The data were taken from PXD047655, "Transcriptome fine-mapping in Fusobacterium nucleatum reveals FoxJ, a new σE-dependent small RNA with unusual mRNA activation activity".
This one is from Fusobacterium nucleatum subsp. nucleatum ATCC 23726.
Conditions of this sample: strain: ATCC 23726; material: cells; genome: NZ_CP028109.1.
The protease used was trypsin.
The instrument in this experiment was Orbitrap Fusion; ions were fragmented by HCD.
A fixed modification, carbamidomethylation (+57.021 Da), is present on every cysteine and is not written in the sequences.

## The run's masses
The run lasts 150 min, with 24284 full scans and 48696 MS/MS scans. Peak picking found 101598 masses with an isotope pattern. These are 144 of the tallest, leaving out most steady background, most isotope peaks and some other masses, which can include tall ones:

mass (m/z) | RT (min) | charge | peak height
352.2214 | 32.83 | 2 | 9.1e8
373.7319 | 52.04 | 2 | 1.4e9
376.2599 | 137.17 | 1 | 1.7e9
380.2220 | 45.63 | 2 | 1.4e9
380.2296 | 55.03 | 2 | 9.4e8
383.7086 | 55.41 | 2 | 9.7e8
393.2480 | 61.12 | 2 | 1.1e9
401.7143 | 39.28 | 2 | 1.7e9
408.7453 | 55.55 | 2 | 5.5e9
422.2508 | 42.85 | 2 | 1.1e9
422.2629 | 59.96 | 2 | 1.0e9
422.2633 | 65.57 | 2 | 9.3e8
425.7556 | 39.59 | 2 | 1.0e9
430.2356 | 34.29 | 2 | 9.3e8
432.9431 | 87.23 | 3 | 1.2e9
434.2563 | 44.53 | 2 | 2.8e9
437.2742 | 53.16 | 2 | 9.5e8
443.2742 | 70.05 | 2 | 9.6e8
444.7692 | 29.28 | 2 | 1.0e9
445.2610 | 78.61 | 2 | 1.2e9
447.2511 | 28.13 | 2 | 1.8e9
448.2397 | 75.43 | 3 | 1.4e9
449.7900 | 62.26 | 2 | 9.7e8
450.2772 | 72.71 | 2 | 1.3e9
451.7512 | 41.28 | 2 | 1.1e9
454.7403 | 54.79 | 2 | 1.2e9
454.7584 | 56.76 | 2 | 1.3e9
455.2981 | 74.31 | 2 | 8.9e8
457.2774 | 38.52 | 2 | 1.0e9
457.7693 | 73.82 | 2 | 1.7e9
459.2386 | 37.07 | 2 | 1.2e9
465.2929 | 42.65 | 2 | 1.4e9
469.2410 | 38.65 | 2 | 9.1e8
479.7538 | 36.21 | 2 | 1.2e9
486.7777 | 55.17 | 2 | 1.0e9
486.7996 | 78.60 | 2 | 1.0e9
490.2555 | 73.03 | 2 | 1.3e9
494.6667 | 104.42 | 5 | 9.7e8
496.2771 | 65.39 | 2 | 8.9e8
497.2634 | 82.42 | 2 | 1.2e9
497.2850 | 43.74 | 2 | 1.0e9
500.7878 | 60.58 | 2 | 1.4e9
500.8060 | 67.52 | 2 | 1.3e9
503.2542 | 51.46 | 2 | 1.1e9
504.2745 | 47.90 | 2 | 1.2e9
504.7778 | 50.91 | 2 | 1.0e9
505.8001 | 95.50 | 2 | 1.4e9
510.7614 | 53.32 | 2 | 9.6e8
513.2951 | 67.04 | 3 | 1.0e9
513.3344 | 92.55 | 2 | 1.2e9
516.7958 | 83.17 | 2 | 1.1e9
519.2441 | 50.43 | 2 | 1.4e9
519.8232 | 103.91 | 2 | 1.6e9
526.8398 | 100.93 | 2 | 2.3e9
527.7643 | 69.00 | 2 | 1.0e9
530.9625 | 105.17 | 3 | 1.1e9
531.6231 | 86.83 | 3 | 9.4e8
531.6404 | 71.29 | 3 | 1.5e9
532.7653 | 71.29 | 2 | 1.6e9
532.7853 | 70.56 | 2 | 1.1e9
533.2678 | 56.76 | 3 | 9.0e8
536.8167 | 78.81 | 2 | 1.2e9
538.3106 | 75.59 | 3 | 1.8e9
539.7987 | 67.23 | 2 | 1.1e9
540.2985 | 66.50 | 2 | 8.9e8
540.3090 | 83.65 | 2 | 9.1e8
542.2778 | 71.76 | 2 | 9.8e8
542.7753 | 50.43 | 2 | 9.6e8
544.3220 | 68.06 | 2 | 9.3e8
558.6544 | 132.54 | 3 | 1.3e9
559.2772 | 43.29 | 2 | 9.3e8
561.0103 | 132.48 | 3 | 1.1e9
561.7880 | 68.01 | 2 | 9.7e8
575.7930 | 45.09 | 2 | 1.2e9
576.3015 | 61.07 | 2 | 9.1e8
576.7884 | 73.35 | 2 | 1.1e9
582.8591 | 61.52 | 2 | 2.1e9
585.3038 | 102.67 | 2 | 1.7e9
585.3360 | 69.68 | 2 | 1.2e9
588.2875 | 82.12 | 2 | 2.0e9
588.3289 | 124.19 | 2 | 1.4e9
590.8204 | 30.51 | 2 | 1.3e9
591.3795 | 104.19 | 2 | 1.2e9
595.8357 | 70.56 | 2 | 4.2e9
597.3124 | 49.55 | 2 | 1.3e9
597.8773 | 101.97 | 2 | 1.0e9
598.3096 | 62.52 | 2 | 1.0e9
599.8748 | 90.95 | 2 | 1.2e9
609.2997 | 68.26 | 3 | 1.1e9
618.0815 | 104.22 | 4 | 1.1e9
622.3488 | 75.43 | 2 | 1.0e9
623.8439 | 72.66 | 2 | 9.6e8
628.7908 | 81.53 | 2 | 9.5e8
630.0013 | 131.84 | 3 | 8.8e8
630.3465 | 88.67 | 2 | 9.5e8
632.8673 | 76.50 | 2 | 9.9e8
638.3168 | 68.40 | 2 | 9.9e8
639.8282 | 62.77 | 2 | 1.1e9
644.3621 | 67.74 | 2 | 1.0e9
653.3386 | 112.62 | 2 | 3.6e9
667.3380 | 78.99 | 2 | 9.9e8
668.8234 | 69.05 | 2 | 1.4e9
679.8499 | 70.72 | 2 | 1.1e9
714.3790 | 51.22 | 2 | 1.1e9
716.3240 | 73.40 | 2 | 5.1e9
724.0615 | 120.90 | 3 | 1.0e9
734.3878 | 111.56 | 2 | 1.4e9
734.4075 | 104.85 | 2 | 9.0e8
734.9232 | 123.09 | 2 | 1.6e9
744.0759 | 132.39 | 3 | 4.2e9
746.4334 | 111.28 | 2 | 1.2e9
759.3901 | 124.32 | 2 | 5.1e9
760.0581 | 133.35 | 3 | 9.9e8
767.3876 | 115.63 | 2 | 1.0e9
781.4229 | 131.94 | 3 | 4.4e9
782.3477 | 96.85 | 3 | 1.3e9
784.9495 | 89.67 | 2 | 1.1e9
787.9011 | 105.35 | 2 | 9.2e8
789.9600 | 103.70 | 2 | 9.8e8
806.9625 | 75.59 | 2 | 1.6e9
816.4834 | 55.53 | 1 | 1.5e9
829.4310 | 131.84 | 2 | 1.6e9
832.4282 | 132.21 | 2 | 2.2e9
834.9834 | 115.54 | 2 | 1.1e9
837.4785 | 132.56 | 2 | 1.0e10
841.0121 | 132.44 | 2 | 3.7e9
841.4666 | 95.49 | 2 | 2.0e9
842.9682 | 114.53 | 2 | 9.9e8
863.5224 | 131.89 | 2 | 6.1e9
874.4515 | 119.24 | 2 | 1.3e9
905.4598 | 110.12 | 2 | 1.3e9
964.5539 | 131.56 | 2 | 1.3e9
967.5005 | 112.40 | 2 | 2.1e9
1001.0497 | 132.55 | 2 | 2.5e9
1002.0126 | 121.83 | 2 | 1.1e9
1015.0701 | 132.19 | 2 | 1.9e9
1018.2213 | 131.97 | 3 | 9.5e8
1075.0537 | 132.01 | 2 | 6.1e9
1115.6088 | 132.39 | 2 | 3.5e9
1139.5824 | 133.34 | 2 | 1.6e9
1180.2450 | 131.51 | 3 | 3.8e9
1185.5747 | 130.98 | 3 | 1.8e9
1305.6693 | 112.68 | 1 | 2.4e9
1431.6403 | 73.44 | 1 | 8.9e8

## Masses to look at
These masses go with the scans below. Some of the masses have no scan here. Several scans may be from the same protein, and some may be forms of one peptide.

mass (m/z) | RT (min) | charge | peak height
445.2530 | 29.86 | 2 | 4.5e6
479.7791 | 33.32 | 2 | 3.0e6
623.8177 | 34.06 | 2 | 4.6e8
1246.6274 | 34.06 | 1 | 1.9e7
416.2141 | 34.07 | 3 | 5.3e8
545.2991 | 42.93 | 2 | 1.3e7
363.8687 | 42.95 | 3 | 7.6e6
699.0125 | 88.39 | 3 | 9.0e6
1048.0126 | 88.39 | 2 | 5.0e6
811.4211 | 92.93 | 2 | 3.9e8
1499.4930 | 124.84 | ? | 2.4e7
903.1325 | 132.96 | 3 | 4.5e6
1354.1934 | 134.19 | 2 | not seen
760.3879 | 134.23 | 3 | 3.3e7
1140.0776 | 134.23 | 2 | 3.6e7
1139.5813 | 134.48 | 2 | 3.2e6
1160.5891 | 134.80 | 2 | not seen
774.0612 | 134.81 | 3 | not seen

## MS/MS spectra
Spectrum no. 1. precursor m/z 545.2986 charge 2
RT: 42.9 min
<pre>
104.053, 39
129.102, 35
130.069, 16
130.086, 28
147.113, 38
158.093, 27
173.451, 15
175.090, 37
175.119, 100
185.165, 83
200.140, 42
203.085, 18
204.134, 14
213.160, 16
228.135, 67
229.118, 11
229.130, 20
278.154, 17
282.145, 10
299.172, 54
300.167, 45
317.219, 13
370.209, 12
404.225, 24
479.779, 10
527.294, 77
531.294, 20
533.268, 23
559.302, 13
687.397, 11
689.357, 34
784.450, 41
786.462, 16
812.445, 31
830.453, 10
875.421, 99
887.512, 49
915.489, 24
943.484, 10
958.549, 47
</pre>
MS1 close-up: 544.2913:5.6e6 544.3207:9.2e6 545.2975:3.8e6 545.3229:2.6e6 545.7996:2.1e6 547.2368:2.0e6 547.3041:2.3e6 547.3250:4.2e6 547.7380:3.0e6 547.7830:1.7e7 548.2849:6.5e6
Assignments: [(147.113, "y1+ +K"), (278.154, "y2+ +M"), (531.294, "y5+ +PGV"), (687.397, "y6+ +R"), (786.462, "y7+ +V"), (887.512, "y8+ +T"), (958.549, "y9+ +A"), (479.779, "y9++"), (203.085, "b2+ +MA"), (559.302, "b5+ +TVR"), (812.445, "b8+ +PGV"), (943.484, "b9+ +M"), (129.102, "y1-H2O+"), (130.086, "y1-NH3+"), (175.090, "a2+"), (784.450, "a8+"), (915.489, "a9+"), (104.053, "imm(M)")]
Possible identities: {"MATVRPGVMK": "secure"}
Source protein: Electron transfer flavoprotein FAD-binding domain protein (etfA, D5RDU7)

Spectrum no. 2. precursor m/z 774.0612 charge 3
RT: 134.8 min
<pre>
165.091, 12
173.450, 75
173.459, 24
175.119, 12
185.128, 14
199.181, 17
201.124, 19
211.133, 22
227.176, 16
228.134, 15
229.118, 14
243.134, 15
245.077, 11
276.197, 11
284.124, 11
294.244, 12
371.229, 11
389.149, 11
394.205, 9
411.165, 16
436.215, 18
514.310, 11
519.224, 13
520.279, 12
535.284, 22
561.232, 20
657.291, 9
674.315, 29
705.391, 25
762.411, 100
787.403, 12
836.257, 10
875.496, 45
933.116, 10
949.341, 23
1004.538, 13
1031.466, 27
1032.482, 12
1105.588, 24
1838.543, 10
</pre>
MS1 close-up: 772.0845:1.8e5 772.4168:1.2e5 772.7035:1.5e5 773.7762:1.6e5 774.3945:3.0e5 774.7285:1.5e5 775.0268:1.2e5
Assignments: [(175.119, "y1+ +R"), (436.215, "y4+ +SSS"), (535.284, "y5+ +V"), (705.391, "y7+ +GI"), (762.411, "y8+ +G"), (875.496, "y9+ +I"), (1004.538, "y10+ +E"), (1105.588, "y11+ +T"), (561.232, "b4+"), (674.315, "b5+ +L"), (787.403, "b6+ +L"), (1031.466, "b8+ +ED"), (657.291, "b5-NH3+"), (185.128, "LA internal"), (199.181, "LL-CO internal"), (201.124, "DL-CO internal"), (227.176, "LL internal"), (228.134, "IGG internal"), (229.118, "DL internal"), (243.134, "EL internal"), (245.077, "ED internal")]
Possible identities: {"(+42.01)-QNFELLEDLATEIGGIVSSSR": "probable"}
Source protein: Electron transfer flavoprotein FAD-binding domain protein (etfA, D5RDU7)

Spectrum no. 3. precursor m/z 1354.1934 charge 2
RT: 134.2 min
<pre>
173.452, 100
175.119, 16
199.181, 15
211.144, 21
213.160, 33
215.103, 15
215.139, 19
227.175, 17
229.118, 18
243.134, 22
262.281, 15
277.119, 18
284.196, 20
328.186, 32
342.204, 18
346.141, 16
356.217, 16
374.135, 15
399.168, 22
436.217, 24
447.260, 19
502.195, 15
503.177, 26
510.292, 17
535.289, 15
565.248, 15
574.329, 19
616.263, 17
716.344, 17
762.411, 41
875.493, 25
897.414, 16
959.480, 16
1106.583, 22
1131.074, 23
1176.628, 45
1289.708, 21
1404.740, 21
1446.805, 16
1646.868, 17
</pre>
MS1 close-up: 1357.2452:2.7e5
Against scan 2, this peptide measures about 387.21 Da heavier. Shared peaks include that scan's y1+, y4+, y5+, y8+ and y9+.
Assignments: [(175.119, "y1+ +R"), (436.217, "y4+ +SSS"), (535.289, "y5+ +V"), (762.411, "y8+ +GGI"), (875.493, "y9+ +I"), (1176.628, "y12+ +ATE"), (1289.708, "y13+ +L"), (1404.740, "y14+ +D"), (1646.868, "y16+ +LE"), (1131.074, "y21-H2O++"), (356.217, "ELL internal")]
Possible identities: {"GVGSKQN(+0.98)FELLEDLATEIGGIVSSSR": "uncertain", "GVGSKQ(+0.98)NFELLEDLATEIGGIVSSSR": "outside chance", "GVGSKQNFELLEDLATEIGGIVSSSR with an M+1 precursor": "outside chance"}
Deamidation and a 13C precursor both add about 1 Da.
Source protein: Electron transfer flavoprotein FAD-binding domain protein (etfA, D5RDU7)

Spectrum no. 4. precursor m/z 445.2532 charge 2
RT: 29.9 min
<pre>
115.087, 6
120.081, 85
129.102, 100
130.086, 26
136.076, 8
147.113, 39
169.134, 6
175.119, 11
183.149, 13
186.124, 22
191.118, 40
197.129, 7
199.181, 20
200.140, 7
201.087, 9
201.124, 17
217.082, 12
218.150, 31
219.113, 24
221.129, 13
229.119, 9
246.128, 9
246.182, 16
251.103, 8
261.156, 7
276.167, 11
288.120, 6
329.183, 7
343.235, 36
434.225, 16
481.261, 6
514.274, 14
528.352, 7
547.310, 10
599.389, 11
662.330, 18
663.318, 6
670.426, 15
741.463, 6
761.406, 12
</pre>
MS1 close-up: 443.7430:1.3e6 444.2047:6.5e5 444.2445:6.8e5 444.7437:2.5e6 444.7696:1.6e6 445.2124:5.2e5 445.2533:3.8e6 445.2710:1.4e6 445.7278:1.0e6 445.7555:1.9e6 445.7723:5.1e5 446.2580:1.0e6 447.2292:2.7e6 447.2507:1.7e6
Assignments: [(147.113, "y1+ +K"), (218.150, "y2+ +A"), (434.225, "y4+ +SE"), (547.310, "y5+ +I"), (662.330, "y6+ +D"), (761.406, "y7+ +V"), (129.102, "y1-H2O+"), (130.086, "y1-NH3+"), (200.140, "y2-H2O+"), (201.124, "y2-NH3+"), (329.183, "y3-H2O+"), (288.120, "SEA internal")]
Possible identities: {"KVDISEAK": "secure"}
Source protein: Electron transfer flavoprotein FAD-binding domain protein (etfA, D5RDU7)

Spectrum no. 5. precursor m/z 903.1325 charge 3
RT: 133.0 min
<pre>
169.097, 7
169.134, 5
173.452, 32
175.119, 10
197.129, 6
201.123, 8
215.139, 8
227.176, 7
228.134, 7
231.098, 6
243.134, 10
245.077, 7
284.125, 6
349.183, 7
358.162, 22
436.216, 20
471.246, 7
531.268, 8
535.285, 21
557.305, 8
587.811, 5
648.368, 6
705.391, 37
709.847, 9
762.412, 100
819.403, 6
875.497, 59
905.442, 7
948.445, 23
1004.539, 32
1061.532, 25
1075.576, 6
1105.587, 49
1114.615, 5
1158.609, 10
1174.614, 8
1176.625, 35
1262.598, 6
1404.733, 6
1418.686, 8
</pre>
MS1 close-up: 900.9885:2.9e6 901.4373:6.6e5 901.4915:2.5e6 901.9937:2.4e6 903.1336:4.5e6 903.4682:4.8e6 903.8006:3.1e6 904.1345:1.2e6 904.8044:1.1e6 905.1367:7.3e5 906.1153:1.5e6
Against scan 2, this peptide measures about 387.21 Da heavier. Shared peaks include that scan's y1+, y4+, y5+, y7+, y8+, y9+, y10+ and y11+. Shifted by that mass: scan 2's b4+ to 948.445 (b9+ here), b5+ to 1061.532 (b10+ here), b6+ to 1174.614 (b11+ here), b8+ to 1418.686 (b13+ here).
Assignments: [(175.119, "y1+ +R"), (349.183, "y3+ +SS"), (436.216, "y4+ +S"), (535.285, "y5+ +V"), (648.368, "y6+ +I"), (705.391, "y7+ +G"), (762.412, "y8+ +G"), (875.497, "y9+ +I"), (1004.539, "y10+ +E"), (1105.587, "y11+ +T"), (1176.625, "y12+ +A"), (1404.733, "y14+ +DL"), (557.305, "b6+"), (819.403, "b8+ +N(+0.98)F"), (948.445, "b9+ +E"), (1061.532, "b10+ +L"), (531.268, "b10++"), (1174.614, "b11+ +L"), (587.811, "b11++"), (1418.686, "b13+ +ED"), (709.847, "b13++"), (1158.609, "y12-H2O+"), (215.139, "EL-CO internal"), (227.176, "LL internal"), (228.134, "IGG internal"), (231.098, "TE internal"), (243.134, "EL internal"), (245.077, "ED internal"), (358.162, "LED internal"), (471.246, "LLED internal")]
Possible identities: {"GVGSKQN(+0.98)FELLEDLATEIGGIVSSSR": "probable"}
Source protein: Electron transfer flavoprotein FAD-binding domain protein (etfA, D5RDU7)

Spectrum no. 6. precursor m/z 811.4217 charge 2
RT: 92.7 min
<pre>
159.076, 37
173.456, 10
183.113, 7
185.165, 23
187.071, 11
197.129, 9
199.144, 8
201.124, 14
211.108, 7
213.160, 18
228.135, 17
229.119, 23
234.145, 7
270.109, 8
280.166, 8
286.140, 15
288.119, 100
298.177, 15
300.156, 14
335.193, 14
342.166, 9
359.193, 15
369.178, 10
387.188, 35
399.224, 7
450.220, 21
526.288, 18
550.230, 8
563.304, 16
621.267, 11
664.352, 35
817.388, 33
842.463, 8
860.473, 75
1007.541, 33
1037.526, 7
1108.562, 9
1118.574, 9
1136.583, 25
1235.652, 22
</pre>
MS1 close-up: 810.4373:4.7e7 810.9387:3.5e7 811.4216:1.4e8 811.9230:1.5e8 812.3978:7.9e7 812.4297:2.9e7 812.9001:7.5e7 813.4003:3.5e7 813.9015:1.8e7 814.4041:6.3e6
Assignments: [(234.145, "y2+ +SK"), (335.193, "y3+ +T"), (450.220, "y4+ +D"), (563.304, "y5+ +L"), (664.352, "y6+ +T"), (860.473, "y8+ +PV"), (1007.541, "y9+ +F"), (1136.583, "y10+ +E"), (1235.652, "y11+ +V"), (159.076, "b2+ +TG"), (288.119, "b3+ +E"), (387.188, "b4+ +V"), (842.463, "y8-H2O+"), (1118.574, "y10-H2O+"), (270.109, "b3-H2O+"), (369.178, "b4-H2O+"), (359.193, "a4+"), (183.113, "VT-H2O internal"), (187.071, "GE internal"), (197.129, "PV internal"), (199.144, "VV internal"), (201.124, "VT internal"), (211.108, "EV-H2O internal"), (229.119, "EV internal"), (280.166, "PVT-H2O internal"), (286.140, "GEV internal"), (298.177, "PVT internal"), (526.288, "PVTLD internal")]
Possible identities: {"TGEVVEFPVTLDTSK": "secure"}
Source protein: Electron transfer flavoprotein FAD-binding domain protein (etfA, D5RDU7)

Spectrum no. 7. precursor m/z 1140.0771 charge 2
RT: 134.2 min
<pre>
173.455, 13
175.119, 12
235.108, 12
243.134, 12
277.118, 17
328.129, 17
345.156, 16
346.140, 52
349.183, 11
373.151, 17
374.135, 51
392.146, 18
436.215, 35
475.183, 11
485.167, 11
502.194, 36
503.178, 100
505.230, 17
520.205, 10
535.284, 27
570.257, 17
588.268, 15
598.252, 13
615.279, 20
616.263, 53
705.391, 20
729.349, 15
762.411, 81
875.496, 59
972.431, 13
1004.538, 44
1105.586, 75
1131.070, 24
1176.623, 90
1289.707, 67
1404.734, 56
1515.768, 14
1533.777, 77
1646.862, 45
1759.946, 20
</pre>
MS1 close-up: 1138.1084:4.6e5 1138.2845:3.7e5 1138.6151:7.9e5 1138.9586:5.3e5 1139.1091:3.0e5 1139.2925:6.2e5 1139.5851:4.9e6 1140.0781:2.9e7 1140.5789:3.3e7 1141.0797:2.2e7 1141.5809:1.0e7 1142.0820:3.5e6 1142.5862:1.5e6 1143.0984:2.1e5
Relative to scan 5, this peptide measures about 428.24 Da lighter. The peaks in common include that scan's y5+, y7+, y8+, y9+, y10+, y11+, y12+ and y14+. Moved by the same mass: scan 5's b9+ to 520.205 (b4+ here).
Assignments: [(175.119, "y1+ +R"), (349.183, "y3+ +SS"), (436.215, "y4+ +S"), (535.284, "y5+ +V"), (705.391, "y7+ +GI"), (762.411, "y8+ +G"), (875.496, "y9+ +I"), (1004.538, "y10+ +E"), (1105.586, "y11+ +T"), (1176.623, "y12+ +A"), (1289.707, "y13+ +L"), (1404.734, "y14+ +D"), (1533.777, "y15+ +E"), (1646.862, "y16+ +L"), (1759.946, "y17+ +L"), (520.205, "b4+"), (1515.768, "y15-H2O+"), (373.151, "b3-H2O+"), (374.135, "b3-NH3+"), (502.194, "b4-H2O+"), (503.178, "b4-NH3+"), (615.279, "b5-H2O+"), (616.263, "b5-NH3+"), (729.349, "b6-NH3+"), (972.431, "b8-H2O+"), (1131.070, "precursor-H2O++"), (243.134, "EL internal"), (277.118, "FE internal"), (392.146, "N(+0.98)FE internal"), (505.230, "N(+0.98)FEL internal")]
Possible identities: {"QN(+0.98)FELLEDLATEIGGIVSSSR": "secure"}
Source protein: Electron transfer flavoprotein FAD-binding domain protein (etfA, D5RDU7)

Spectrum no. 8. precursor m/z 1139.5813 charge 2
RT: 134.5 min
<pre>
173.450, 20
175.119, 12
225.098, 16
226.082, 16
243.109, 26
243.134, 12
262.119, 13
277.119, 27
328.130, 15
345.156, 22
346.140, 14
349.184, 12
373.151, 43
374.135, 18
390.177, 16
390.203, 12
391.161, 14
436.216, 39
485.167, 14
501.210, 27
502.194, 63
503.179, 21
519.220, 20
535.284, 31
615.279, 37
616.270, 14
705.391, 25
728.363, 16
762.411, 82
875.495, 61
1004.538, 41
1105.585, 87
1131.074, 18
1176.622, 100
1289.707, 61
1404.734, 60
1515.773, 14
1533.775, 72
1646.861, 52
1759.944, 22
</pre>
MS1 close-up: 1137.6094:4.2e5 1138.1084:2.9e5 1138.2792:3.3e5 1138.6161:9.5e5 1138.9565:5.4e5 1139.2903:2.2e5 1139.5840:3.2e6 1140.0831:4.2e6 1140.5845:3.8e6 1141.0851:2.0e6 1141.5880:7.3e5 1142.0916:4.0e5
Against scan 7, the neutral mass is about 0.99 Da lighter. Shared peaks include scan 7's y10+, y11+, y12+, y13+, y14+, y15+, y16+ and y17+. Moved by the same mass: scan 7's b4+ to 519.220.
Assignments: [(175.119, "y1+ +R"), (349.184, "y3+ +SS"), (436.216, "y4+ +S"), (535.284, "y5+ +V"), (705.391, "y7+ +GI"), (762.411, "y8+ +G"), (875.495, "y9+ +I"), (1004.538, "y10+ +E"), (1105.585, "y11+ +T"), (1176.622, "y12+ +A"), (1289.707, "y13+ +L"), (1404.734, "y14+ +D"), (1533.775, "y15+ +E"), (1646.861, "y16+ +L"), (1759.944, "y17+ +L"), (243.109, "b2+ +QN"), (390.177, "b3+ +F"), (519.220, "b4+ +E"), (1515.773, "y15-H2O+"), (225.098, "b2-H2O+"), (226.082, "b2-NH3+"), (373.151, "b3-NH3+"), (501.210, "b4-H2O+"), (502.194, "b4-NH3+"), (615.279, "b5-NH3+"), (728.363, "b6-NH3+"), (1131.074, "precursor-NH3++"), (243.134, "EL internal"), (262.119, "NF internal"), (277.119, "FE internal"), (390.203, "FEL internal"), (391.161, "NFE internal")]
Possible identities: {"QNFELLEDLATEIGGIVSSSR": "secure"}
Source protein: Electron transfer flavoprotein FAD-binding domain protein (etfA, D5RDU7)

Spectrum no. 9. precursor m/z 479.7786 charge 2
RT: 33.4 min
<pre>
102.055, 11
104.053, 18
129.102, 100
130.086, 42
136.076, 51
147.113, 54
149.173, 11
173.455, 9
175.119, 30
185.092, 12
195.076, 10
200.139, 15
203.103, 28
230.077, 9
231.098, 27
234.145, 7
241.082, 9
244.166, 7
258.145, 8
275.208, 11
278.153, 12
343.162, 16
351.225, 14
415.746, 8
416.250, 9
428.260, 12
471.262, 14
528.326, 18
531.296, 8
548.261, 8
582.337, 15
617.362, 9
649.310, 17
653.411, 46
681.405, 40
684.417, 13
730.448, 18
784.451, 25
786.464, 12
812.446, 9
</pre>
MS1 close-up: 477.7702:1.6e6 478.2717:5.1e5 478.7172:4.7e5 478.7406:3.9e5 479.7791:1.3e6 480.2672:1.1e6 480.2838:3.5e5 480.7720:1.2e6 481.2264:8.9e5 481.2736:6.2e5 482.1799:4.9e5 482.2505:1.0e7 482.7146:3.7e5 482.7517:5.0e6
Compared with scan 1, this peptide measures about 131.04 Da lighter. Recurring here: scan 1's y1+, y2+, y5+ and y7+. Moved by the same mass: scan 1's b5+ to 428.260 (b4+ here), b8+ to 681.405 (b7+ here), b9+ to 812.446 (b8+ here).
Assignments: [(147.113, "y1+ +K"), (278.153, "y2+ +M"), (531.296, "y5+ +PGV"), (786.464, "y7+ +VR"), (428.260, "b4+"), (582.337, "b6+ +PG"), (681.405, "b7+ +V"), (812.446, "b8+ +M"), (129.102, "y1-H2O+"), (130.086, "y1-NH3+"), (244.166, "a3+"), (653.411, "a7+"), (784.451, "a8+"), (471.262, "precursor-NH3++"), (104.053, "imm(M)")]
Possible identities: {"ATVRPGVMK": "secure"}
Source protein: Electron transfer flavoprotein FAD-binding domain protein (etfA, D5RDU7)

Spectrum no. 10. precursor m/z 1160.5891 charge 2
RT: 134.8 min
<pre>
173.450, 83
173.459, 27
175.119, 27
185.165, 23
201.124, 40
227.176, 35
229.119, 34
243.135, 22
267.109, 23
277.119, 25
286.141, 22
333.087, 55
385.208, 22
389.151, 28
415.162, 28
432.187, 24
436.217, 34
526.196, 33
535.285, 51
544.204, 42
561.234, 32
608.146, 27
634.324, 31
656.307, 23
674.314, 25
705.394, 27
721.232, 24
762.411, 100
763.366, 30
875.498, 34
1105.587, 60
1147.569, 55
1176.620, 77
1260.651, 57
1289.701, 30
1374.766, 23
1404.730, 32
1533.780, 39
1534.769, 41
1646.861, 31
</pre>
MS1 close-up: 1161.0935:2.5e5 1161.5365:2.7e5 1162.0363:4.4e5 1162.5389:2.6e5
The same neutral mass as scan 2, in a different charge state and at about the same time. The peaks in common include scan 2's b5+, y1+, y4+, y5+, y7+, y8+, y9+ and y11+.
Assignments: [(175.119, "y1+ +R"), (436.217, "y4+ +SSS"), (535.285, "y5+ +V"), (705.394, "y7+ +GI"), (762.411, "y8+ +G"), (875.498, "y9+ +I"), (1105.587, "y11+ +TE"), (1176.620, "y12+ +A"), (1289.701, "y13+ +L"), (1404.730, "y14+ +D"), (1533.780, "y15+ +E"), (1646.861, "y16+ +L"), (432.187, "b3+ +(+42.01)-QNF"), (561.234, "b4+ +E"), (674.314, "b5+ +L"), (267.109, "b2-H2O+"), (415.162, "b3-NH3+"), (544.204, "b4-NH3+"), (656.307, "b5-H2O+"), (201.124, "DL-CO internal"), (227.176, "LL internal"), (229.119, "DL internal"), (243.135, "EL internal"), (277.119, "FE internal")]
Possible identities: {"(+42.01)-QNFELLEDLATEIGGIVSSSR": "uncertain"}
Source protein: Electron transfer flavoprotein FAD-binding domain protein (etfA, D5RDU7), if the peptide is right

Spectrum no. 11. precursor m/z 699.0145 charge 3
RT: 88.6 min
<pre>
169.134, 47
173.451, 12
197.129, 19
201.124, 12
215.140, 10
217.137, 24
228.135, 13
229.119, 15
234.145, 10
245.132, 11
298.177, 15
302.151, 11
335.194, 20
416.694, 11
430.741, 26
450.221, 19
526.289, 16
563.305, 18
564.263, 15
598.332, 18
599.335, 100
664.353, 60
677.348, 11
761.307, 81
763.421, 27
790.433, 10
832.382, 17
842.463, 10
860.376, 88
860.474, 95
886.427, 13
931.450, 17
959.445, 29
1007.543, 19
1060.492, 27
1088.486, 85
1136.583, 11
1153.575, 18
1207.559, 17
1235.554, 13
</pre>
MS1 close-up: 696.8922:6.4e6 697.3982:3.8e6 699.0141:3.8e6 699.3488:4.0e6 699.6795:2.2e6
Relative to scan 6, the neutral mass is about 473.19 Da heavier. Recurring here: scan 6's y2+, y3+, y4+, y5+, y6+, y8+, y9+ and y10+. Shifted by that mass: that scan's b3+ to 761.307 (b7+ here), b4+ to 860.376 (b8+ here).
Assignments: [(234.145, "y2+ +SK"), (335.194, "y3+ +T"), (450.221, "y4+ +D"), (563.305, "y5+ +L"), (664.353, "y6+ +T"), (763.421, "y7+ +V"), (860.474, "y8+ +P"), (430.741, "y8++"), (1007.543, "y9+ +F"), (1136.583, "y10+ +E"), (761.307, "b7+"), (860.376, "b8+ +V"), (959.445, "b9+ +V"), (1088.486, "b10+ +E"), (1235.554, "b11+ +F"), (931.450, "b17++"), (842.463, "y8-H2O+"), (832.382, "a8+"), (1060.492, "a10+"), (1207.559, "a11+"), (169.134, "PV-CO internal"), (197.129, "PV internal"), (201.124, "VT internal"), (215.140, "TL internal"), (229.119, "EV internal"), (298.177, "PVT internal"), (526.289, "PVTLD internal")]
Possible identities: {"SDDRTGEVVEFPVTLDTSK": "secure"}
Source protein: Electron transfer flavoprotein FAD-binding domain protein (etfA, D5RDU7)

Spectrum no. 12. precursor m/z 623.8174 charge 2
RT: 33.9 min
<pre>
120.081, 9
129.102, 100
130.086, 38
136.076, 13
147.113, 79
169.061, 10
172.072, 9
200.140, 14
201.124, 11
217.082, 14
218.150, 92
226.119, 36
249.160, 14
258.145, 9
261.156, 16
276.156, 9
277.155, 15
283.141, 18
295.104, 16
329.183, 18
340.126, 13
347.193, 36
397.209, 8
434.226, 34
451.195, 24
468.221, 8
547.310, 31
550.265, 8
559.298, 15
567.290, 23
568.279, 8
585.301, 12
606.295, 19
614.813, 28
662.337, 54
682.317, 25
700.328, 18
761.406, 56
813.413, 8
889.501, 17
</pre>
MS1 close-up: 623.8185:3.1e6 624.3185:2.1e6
Against scan 4, the neutral mass is about 357.13 Da heavier. Recurring here: that scan's y1+, y2+, y4+, y5+, y6+ and y7+.
Assignments: [(147.113, "y1+ +K"), (218.150, "y2+ +A"), (347.193, "y3+ +E"), (434.226, "y4+ +S"), (547.310, "y5+ +I"), (662.337, "y6+ +D"), (761.406, "y7+ +V"), (889.501, "y8+ +K"), (559.298, "y11++ +GGN"), (585.301, "b6+"), (700.328, "b7+ +D"), (813.413, "b8+ +I"), (129.102, "y1-H2O+"), (130.086, "y1-NH3+"), (200.140, "y2-H2O+"), (201.124, "y2-NH3+"), (329.183, "y3-H2O+"), (169.061, "b2-H2O+"), (340.126, "b4-H2O+"), (468.221, "b5-H2O+"), (567.290, "b6-H2O+"), (568.279, "b6-NH3+"), (682.317, "b7-H2O+"), (614.813, "precursor-H2O++"), (172.072, "GN internal"), (217.082, "SE internal")]
Possible identities: {"EGGNKVDISEAK": "secure"}
Source protein: Electron transfer flavoprotein FAD-binding domain protein (etfA, D5RDU7)

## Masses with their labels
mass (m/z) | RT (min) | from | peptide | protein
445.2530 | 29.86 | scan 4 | KVDISEAK | etfA
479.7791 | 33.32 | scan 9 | ATVRPGVMK | etfA
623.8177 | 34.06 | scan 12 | EGGNKVDISEAK | etfA
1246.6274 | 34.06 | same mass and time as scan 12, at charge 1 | EGGNKVDISEAK | etfA
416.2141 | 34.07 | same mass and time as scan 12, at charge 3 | EGGNKVDISEAK | etfA
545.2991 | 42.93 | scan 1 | MATVRPGVMK | etfA
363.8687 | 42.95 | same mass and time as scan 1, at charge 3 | MATVRPGVMK | etfA
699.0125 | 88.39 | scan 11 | SDDRTGEVVEFPVTLDTSK | etfA
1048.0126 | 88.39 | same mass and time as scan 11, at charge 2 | SDDRTGEVVEFPVTLDTSK | etfA
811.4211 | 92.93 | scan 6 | TGEVVEFPVTLDTSK | etfA
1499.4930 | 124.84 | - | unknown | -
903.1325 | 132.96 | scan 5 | GVGSKQN(+0.98)FELLEDLATEIGGIVSSSR | etfA
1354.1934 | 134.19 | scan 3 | GVGSKQN(+0.98)FELLEDLATEIGGIVSSSR (uncertain) | etfA
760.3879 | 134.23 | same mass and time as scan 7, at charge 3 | QN(+0.98)FELLEDLATEIGGIVSSSR | etfA
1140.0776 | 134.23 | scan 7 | QN(+0.98)FELLEDLATEIGGIVSSSR | etfA
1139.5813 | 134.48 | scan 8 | QNFELLEDLATEIGGIVSSSR | etfA
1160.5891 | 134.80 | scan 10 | (+42.01)-QNFELLEDLATEIGGIVSSSR (uncertain) | etfA, if the peptide is right
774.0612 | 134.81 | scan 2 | (+42.01)-QNFELLEDLATEIGGIVSSSR | etfA

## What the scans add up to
- Scans 1, 2, 3, 4, 5, 6, 7, 8, 9, 11 and 12: 8 peptides of Electron transfer flavoprotein FAD-binding domain protein (etfA, D5RDU7). These scans cover residues 216-225, 230-248, 259-270 and 278-303 of its 391 residues. Scan 10 may belong here too.